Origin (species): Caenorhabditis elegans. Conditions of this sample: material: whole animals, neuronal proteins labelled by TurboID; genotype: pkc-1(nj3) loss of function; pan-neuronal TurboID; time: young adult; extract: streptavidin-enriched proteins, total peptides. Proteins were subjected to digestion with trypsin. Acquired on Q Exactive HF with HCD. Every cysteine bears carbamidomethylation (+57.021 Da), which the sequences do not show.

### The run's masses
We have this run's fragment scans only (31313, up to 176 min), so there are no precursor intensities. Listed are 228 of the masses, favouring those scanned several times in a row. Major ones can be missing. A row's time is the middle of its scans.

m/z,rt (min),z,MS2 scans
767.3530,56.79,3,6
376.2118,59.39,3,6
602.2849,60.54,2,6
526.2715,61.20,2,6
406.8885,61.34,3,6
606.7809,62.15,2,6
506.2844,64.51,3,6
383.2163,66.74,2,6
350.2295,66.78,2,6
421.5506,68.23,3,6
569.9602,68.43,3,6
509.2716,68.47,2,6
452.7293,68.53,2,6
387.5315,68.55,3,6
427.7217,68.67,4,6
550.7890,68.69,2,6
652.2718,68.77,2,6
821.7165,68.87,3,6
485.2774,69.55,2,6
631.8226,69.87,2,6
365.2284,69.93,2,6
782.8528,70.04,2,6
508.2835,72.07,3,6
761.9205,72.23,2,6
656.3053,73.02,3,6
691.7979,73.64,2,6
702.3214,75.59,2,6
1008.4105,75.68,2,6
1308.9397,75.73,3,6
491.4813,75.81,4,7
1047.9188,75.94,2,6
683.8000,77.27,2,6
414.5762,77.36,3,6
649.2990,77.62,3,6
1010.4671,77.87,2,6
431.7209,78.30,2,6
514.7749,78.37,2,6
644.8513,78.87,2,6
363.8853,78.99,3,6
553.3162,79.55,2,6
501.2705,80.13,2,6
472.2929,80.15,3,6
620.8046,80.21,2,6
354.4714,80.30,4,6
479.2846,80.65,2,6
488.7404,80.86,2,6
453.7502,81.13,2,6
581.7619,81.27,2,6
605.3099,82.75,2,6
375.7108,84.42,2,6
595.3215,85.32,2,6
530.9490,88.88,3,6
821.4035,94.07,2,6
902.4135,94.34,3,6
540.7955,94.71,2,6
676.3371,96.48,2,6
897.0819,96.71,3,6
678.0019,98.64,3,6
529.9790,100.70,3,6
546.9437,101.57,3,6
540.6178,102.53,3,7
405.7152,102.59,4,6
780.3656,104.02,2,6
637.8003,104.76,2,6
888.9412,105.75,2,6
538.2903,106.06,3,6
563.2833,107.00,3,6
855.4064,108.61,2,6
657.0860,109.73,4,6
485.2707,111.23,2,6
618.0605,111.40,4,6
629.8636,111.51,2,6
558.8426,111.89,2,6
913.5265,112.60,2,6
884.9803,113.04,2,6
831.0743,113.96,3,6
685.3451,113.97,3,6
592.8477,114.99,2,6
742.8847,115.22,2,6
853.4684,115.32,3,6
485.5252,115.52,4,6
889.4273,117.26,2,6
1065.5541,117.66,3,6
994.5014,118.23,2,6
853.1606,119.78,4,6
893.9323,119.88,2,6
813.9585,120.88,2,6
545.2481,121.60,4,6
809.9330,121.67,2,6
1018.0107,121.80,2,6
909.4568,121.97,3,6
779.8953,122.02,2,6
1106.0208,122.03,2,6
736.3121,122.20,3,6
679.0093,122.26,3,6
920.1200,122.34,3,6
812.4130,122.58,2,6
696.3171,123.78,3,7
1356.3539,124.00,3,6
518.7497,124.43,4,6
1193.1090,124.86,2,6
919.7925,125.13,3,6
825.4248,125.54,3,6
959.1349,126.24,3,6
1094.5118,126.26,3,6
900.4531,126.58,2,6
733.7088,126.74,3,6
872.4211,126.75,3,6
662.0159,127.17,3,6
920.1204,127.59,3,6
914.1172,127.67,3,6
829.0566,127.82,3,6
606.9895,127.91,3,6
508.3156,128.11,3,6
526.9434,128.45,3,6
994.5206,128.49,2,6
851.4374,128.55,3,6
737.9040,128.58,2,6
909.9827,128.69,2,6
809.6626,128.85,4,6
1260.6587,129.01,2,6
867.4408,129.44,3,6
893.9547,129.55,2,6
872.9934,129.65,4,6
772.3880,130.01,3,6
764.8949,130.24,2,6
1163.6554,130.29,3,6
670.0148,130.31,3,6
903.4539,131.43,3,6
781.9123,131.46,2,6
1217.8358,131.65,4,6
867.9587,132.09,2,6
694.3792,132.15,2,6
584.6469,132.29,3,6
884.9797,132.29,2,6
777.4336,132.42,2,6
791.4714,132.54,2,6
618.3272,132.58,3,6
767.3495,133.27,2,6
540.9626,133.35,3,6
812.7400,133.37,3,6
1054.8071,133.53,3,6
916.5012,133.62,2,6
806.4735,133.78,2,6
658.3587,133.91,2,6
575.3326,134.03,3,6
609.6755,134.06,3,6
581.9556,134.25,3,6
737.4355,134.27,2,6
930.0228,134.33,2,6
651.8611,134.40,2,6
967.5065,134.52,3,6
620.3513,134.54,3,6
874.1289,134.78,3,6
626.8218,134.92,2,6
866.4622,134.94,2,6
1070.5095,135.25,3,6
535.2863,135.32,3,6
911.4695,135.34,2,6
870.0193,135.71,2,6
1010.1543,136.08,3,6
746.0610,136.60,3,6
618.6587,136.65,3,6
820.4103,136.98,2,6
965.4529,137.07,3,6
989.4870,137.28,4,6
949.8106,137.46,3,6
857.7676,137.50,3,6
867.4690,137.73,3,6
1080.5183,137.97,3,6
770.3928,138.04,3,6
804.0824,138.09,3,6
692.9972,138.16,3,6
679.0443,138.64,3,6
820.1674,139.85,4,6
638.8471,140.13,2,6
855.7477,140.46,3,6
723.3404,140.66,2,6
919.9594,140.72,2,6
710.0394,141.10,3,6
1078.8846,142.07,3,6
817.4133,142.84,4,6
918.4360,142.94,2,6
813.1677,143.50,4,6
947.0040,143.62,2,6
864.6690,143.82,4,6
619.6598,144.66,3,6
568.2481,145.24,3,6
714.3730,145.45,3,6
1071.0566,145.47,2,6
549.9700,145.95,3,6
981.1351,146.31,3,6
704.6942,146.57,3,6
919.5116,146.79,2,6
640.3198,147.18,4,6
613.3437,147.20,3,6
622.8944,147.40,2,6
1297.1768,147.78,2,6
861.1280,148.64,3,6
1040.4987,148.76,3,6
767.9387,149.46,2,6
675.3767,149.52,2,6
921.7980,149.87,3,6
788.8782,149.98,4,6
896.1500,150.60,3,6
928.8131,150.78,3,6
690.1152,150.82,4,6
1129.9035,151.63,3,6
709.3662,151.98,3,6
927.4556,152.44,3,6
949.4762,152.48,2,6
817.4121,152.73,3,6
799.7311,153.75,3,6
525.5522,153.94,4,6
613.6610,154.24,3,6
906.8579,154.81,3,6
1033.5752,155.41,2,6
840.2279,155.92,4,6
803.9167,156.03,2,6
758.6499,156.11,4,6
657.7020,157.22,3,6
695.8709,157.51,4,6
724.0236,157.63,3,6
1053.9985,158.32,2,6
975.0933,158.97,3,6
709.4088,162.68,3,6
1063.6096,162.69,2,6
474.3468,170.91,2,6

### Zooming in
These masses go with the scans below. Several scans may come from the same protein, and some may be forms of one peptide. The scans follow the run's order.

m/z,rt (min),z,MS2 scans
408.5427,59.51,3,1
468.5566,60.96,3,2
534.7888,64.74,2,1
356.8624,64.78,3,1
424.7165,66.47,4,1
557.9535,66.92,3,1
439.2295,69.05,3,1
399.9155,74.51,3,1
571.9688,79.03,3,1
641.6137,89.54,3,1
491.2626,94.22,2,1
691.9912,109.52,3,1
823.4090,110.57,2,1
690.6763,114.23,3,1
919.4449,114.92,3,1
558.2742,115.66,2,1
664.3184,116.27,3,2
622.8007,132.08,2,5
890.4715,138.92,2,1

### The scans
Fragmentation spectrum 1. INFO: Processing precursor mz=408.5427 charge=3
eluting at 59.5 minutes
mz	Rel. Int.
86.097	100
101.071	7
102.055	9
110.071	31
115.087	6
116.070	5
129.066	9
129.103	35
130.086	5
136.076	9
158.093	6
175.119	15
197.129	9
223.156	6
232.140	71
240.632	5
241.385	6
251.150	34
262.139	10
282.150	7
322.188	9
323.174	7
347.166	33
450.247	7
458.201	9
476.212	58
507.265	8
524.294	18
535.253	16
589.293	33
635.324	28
Fragment ions: 175.119 y1+; 232.140 y2+; 347.166 y3+; 476.212 y4+; 589.293 y5+; 251.150 b2+; 322.188 b3+; 450.247 b5+; 507.265 b6+; 635.324 b7+; 158.093 y1-NH3+; 458.201 y4-H2O+; 223.156 a2+; 129.066 int. AG; 86.097 imm(L/I); 101.071 imm(Q); 102.055 imm(E); 110.071 imm(H)
Proposed peptide: IHAAGGQIEDGR (99%)

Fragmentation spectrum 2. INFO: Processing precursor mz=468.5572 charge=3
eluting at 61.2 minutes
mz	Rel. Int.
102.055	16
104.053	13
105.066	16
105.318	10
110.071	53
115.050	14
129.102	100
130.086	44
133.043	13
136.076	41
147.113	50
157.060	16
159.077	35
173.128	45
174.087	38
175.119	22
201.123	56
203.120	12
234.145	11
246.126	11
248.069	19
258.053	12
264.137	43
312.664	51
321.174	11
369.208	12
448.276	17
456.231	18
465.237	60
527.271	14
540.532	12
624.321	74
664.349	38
Fragment ions: 147.113 y1+; 234.145 y2+; 321.174 y3+; 664.349 y6+; 465.237 y9++; 129.102 y1-H2O+; 130.086 y1-NH3+; 456.231 y9-H2O++; 174.087 a2+; 102.055 imm(E); 110.071 imm(H); 133.043 imm(C(cam))
Proposed peptide: NSCIGAHTEISSK (90%)

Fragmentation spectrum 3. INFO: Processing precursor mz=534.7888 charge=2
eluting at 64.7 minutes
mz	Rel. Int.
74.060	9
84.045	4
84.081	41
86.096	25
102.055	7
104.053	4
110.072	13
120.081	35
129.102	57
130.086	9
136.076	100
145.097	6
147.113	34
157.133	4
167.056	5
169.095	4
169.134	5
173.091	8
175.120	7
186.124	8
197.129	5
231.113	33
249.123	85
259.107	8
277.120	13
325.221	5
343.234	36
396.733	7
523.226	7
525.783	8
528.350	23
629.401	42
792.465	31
Fragment ions: 147.113 y1+; 343.234 y3+; 528.350 y5+; 629.401 y6+; 792.465 y7+; 396.733 y7++; 277.120 b2+; 129.102 y1-H2O+; 130.086 y1-NH3+; 259.107 b2-H2O+; 523.226 b4-H2O+; 102.055 a1+; 249.123 a2+; 525.783 precursor-H2O++; 169.134 int. PV-CO; 186.124 int. GK; 197.129 int. PV; 74.060 imm(T); 84.045 imm(E-H2O); 84.081 imm(K-NH3); 120.081 imm(F); 136.076 imm(Y)
Proposed peptide: EFYTGKPVK (99%)

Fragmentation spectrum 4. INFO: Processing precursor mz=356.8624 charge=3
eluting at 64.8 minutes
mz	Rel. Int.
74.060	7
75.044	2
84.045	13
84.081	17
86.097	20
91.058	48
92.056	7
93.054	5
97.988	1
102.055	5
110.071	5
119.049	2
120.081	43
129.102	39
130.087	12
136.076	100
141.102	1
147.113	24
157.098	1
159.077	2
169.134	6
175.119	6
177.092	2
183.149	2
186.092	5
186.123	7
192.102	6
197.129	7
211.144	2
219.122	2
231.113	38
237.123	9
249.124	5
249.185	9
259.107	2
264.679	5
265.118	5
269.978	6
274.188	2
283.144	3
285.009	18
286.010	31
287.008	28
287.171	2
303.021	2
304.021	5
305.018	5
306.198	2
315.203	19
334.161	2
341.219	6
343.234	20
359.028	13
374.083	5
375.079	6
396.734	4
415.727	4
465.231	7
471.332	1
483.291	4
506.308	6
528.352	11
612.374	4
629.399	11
Same neutral mass as scan 3, at another charge and at about the same time. Recurring here: that scan's y1+, y3+, y5+, y6+ and y7++.
Fragment ions: 147.113 y1+; 74.060 y1++; 343.234 y3+; 471.332 y4+; 528.352 y5+; 264.679 y5++; 629.399 y6+; 315.203 y6++; 396.734 y7++; 129.102 y1-H2O+; 130.087 y1-NH3+; 612.374 y6-NH3+; 306.198 y6-H2O++; 259.107 b2-H2O+; 102.055 a1+; 249.124 a2+; 287.171 int. TGK; 84.045 imm(E-H2O); 84.081 imm(K-NH3); 120.081 imm(F); 136.076 imm(Y)
Proposed peptide: EFYTGKPVK (99%)

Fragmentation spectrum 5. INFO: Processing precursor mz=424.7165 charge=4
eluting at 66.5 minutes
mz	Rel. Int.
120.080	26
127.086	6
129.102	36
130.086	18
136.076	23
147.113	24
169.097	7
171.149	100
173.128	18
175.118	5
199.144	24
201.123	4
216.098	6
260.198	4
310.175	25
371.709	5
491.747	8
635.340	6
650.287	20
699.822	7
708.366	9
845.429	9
Fragment ions: 147.113 y1+; 310.175 y2+; 708.366 y6+; 845.429 y7+; 491.747 y8++; 650.287 y11++; 699.822 y12++; 199.144 b2+; 129.102 y1-H2O+; 130.086 y1-NH3+; 171.149 a2+; 136.076 imm(Y)
Proposed peptide: VVVVDSDHHGNINYK (99%)

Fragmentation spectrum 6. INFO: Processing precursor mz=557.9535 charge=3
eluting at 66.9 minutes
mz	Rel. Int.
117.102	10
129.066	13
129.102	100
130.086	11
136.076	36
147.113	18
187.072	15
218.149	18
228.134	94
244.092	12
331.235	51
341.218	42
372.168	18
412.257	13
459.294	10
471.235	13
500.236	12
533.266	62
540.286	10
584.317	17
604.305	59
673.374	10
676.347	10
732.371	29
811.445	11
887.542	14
Fragment ions: 147.113 y1+; 533.266 y5+; 604.305 y6+; 732.371 y8+; 372.168 b3+; 471.235 b4+; 584.317 b5+; 811.445 b8+; 129.102 y1-H2O+; 130.086 y1-NH3+; 228.134 int. VAG; 244.092 int. GEG; 341.218 int. IVAG; 136.076 imm(Y)
Proposed peptide: YAHVIVAGEGAAGNNTK (99%)

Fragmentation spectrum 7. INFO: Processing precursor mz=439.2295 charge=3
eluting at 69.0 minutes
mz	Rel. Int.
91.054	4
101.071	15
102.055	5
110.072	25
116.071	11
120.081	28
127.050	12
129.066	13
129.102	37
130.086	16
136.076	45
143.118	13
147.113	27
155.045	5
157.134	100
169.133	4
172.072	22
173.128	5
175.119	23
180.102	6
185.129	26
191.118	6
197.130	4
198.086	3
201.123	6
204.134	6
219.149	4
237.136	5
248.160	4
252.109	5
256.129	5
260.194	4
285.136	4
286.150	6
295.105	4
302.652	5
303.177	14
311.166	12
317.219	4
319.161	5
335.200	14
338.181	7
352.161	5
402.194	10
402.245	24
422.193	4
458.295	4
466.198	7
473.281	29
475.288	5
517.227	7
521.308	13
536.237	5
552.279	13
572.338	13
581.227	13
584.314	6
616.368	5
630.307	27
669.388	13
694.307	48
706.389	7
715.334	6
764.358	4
Fragment ions: 175.119 y1+; 303.177 y2+; 402.245 y3+; 473.281 y4+; 201.123 b2+; 338.181 b3+; 552.279 b5+; 715.334 b6+; 286.150 y2-NH3+; 584.314 y5-NH3+; 173.128 a2+; 352.161 int. HVD; 101.071 imm(Q); 110.072 imm(H); 136.076 imm(Y)
Proposed peptide: TVHVDYQAVQR (99%)

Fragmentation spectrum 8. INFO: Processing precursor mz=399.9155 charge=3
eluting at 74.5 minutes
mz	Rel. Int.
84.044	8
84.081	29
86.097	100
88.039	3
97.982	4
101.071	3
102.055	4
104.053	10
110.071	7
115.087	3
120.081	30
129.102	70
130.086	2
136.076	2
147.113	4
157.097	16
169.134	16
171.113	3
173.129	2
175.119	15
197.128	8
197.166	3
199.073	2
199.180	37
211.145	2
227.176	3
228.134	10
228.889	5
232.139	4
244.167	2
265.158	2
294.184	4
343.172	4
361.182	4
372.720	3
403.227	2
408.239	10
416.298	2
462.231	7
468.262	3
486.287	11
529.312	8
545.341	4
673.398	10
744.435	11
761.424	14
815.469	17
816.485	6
Fragment ions: 175.119 y1+; 416.298 y3+; 545.341 y4+; 673.398 y5+; 744.435 y6+; 372.720 y6++; 815.469 y7+; 408.239 y7++; 486.287 y9++; 227.176 b2+; 199.180 a2+; 129.102 int. GV-CO; 157.097 int. GV; 171.113 int. IG; 228.134 int. GVA; 84.044 imm(E-H2O); 84.081 imm(K-NH3); 86.097 imm(L/I); 101.071 imm(Q); 102.055 imm(E)
Proposed peptide: LIGVAAQEIKR (99%)

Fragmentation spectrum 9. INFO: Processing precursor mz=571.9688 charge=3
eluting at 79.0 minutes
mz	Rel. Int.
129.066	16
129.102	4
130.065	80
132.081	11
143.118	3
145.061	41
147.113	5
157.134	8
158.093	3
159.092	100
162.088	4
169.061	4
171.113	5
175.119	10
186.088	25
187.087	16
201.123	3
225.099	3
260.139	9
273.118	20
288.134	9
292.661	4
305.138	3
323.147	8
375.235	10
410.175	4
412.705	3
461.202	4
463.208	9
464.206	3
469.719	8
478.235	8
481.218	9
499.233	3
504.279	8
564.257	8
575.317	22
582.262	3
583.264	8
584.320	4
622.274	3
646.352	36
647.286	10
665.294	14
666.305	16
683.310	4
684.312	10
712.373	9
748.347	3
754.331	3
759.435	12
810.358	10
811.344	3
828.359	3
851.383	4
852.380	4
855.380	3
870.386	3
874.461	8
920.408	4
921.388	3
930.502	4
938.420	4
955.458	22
Fragment ions: 175.119 y1+; 375.235 y3+; 504.279 y4+; 575.317 y5+; 646.352 y6+; 759.435 y7+; 874.461 y8+; 584.320 b5+; 292.661 b5++; 712.373 b6+; 955.458 b8+; 478.235 b8++; 158.093 y1-NH3+; 469.719 b8-NH3++; 157.134 a2+
Proposed peptide: ALRDQQQDIAAEVTR (99%)

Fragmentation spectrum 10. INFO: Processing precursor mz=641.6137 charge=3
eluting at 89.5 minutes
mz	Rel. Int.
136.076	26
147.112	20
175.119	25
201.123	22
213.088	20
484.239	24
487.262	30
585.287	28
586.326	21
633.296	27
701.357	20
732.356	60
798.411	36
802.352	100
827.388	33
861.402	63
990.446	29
Fragment ions: 147.112 y1+; 484.239 y4+; 585.287 y5+; 732.356 y6+; 861.402 y7+; 990.446 y8+; 802.352 b7+; 136.076 imm(Y)
Proposed peptide: RIEECGGMEEFTSSYK (90%)

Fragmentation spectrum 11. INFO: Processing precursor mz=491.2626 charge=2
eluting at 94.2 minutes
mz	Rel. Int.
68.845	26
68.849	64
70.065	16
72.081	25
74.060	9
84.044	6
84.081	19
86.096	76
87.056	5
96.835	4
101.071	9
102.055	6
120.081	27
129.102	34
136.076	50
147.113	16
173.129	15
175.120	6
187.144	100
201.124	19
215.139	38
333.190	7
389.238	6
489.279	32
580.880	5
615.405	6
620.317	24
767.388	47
Fragment ions: 175.120 y1+; 333.190 y3+; 489.279 y5+; 620.317 y6+; 767.388 y7+; 215.139 b2+; 74.060 a1+; 187.144 a2+; 72.081 imm(V); 86.096 imm(L/I); 120.081 imm(F)
Proposed peptide: TLFMGVGTR (99%)

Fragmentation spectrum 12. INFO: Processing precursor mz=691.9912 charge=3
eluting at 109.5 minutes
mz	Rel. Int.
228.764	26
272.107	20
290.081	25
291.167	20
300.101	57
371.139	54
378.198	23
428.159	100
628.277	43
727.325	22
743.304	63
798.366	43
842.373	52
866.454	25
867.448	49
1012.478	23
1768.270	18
Fragment ions: 291.167 y3+; 378.198 y4+; 727.325 y7+; 798.366 y8+
Proposed peptide: VKEEGTGGLEEFADSFSSGK (60%) or another sequence or form (40%)

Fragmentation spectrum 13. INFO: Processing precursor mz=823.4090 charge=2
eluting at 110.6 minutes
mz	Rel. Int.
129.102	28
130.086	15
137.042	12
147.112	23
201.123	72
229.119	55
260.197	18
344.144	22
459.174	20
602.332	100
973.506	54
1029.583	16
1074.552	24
Fragment ions: 147.112 y1+; 260.197 y2+; 602.332 y5+; 973.506 y9+; 1074.552 y10+; 229.119 b2+; 344.144 b3+; 459.174 b4+; 129.102 y1-H2O+; 130.086 y1-NH3+; 201.123 a2+
Proposed peptide: DLDDLTGTNVPNMIK (99%)

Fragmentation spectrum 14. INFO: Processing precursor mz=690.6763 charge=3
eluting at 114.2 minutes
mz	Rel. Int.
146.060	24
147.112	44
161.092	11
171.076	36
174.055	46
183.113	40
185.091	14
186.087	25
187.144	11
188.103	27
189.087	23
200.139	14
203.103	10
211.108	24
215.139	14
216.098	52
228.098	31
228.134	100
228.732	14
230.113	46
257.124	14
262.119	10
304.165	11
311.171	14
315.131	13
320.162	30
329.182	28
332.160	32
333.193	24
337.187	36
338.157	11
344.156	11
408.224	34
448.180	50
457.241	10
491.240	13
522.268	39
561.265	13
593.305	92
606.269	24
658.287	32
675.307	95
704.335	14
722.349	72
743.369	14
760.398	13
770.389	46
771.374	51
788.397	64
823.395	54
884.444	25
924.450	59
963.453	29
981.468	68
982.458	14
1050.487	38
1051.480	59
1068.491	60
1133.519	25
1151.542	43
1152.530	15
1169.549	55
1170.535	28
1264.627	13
Fragment ions: none
Proposed peptide: unknown

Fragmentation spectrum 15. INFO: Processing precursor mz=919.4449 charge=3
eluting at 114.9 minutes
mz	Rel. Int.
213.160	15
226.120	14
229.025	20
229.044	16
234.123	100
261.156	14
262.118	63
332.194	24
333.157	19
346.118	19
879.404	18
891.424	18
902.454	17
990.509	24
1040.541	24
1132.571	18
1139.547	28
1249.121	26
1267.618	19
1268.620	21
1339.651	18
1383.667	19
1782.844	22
Fragment ions: 261.156 y2+; 332.194 y3+; 1139.547 y10+; 1383.667 y12+; 891.424 y16++; 990.509 y18++; 1132.571 y21++; 262.118 b2+; 333.157 b3+; 234.123 a2+; 213.160 int. VI; 346.118 int. ACN
Proposed peptide: NFACNAVVVGQNVIMHQGNEEIANK (90%)

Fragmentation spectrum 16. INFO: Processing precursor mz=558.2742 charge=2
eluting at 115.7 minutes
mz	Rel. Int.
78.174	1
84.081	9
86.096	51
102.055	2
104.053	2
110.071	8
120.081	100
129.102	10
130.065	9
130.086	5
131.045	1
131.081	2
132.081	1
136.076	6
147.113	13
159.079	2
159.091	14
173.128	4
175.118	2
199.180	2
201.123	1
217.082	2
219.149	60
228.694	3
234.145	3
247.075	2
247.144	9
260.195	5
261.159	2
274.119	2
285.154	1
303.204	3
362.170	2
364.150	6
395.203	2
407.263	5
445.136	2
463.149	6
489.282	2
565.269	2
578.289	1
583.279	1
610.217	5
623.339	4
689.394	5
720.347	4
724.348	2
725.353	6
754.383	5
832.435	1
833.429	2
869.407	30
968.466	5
Fragment ions: 147.113 y1+; 260.195 y2+; 407.263 y3+; 623.339 y5+; 754.383 y6+; 869.407 y7+; 968.466 y8+; 247.144 b2+; 362.170 b3+; 129.102 y1-H2O+; 130.086 y1-NH3+; 219.149 a2+; 217.082 int. SE; 247.075 int. DM; 261.159 int. FI; 364.150 int. SEF; 463.149 int. DMSE; 84.081 imm(K-NH3); 86.096 imm(L/I); 102.055 imm(E); 104.053 imm(M); 120.081 imm(F)
Proposed peptide: FVDMSEFIK (99%)
Apparently also in the isolation window: SAVHSTVDWSIWGVK/3 at m/z 557.96, with 303.204 y3+; 395.203 b4+; 489.282 y4+; 583.279 b6+; 689.394 y6+

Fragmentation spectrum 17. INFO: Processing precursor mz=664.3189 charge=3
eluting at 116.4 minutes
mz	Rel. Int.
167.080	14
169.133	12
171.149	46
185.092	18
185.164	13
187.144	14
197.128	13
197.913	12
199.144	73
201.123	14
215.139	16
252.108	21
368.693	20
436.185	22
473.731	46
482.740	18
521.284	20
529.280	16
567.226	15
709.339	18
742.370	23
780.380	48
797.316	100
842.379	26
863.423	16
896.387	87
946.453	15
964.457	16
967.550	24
Fragment ions: 436.185 y3+; 567.226 y4+; 797.316 y6+; 896.387 y7+; 252.108 b2+; 521.284 b5+; 709.339 b7+; 780.380 b8+; 863.423 b9-H2O+; 964.457 b10-H2O+; 482.740 b10-H2O++; 187.144 int. TL-CO; 197.128 int. TL-H2O; 201.123 int. VT; 215.139 int. TL
Proposed peptide: NHGVLMGATTLVTEMCEK (90%)

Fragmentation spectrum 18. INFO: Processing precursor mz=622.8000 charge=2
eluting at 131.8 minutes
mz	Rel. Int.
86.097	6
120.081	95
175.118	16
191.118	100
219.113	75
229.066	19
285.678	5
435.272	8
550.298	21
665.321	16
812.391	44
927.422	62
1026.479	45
Fragment ions: 175.118 y1+; 435.272 y3+; 550.298 y4+; 665.321 y5+; 812.391 y6+; 927.422 y7+; 1026.479 y8+; 219.113 b2+; 191.118 a2+; 86.097 imm(L/I); 120.081 imm(F)
Proposed peptide: AFVDFDDFIR (99%)

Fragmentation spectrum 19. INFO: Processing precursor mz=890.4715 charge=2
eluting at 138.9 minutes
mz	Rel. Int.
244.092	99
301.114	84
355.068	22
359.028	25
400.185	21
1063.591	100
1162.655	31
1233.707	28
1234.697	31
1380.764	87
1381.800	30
Fragment ions: 1063.591 y10+; 1162.655 y11+; 1233.707 y12+; 1380.764 y13+; 244.092 b2+; 301.114 b3+; 400.185 b4+
Proposed peptide: NEGVFAVYNGLSAGLLR (90%)

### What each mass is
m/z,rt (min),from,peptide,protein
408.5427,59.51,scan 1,IHAAGGQIEDGR,ppm-1.G
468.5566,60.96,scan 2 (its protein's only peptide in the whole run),NSCIGAHTEISSK,eif-2bepsilon (rests on one peptide)
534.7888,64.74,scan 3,EFYTGKPVK,trap-1
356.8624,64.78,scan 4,EFYTGKPVK,trap-1
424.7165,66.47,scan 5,VVVVDSDHHGNINYK,gldc-1
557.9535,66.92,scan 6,YAHVIVAGEGAAGNNTK,ucr-2.2
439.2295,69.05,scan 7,TVHVDYQAVQR,apg-1
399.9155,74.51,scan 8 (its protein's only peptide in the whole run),LIGVAAQEIKR,sucg-1 (rests on one peptide)
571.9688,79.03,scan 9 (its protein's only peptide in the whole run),ALRDQQQDIAAEVTR,pfd-2 (rests on one peptide)
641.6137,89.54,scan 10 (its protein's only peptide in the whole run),RIEECGGMEEFTSSYK,"1,4-alpha-glucan branching enzyme (Q22137) (rests on one peptide)"
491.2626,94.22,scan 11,TLFMGVGTR,Amidinotransferase (Q23042)
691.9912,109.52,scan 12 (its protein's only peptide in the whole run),VKEEGTGGLEEFADSFSSGK (uncertain),"dbn-1, if the peptide is right (rests on one peptide)"
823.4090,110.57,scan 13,DLDDLTGTNVPNMIK,gldc-1
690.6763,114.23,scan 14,unlabelled,-
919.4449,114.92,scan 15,NFACNAVVVGQNVIMHQGNEEIANK,Amidinotransferase (Q23042)
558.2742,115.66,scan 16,FVDMSEFIK,Amidinotransferase (Q23042)
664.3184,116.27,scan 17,NHGVLMGATTLVTEMCEK,apg-1
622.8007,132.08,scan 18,AFVDFDDFIR,ppm-1.G
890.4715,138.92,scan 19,NEGVFAVYNGLSAGLLR,misc-1

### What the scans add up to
- Scans 1 and 18: 2 peptides of Protein phosphatase ppm-1.G (ppm-1.G, P49595). These scans cover residues 94-103 and 365-376 of its 491 residues.
- Scans 5 and 13: 2 peptides of Glycine cleavage system P protein (gldc-1, Q21962). These scans cover residues 53-67 and 642-656 of its 979 residues.
- Scans 7 and 17: 2 peptides of AP-1 complex subunit gamma (apg-1, Q8WQB3). These scans cover residues 209-226 and 357-367 of its 829 residues.
- Scans 11, 15 and 16: 3 peptides of Amidinotransferase (CELE_T22B7.3, Q23042). These scans cover residues 143-151, 228-252 and 262-270 of its 282 residues.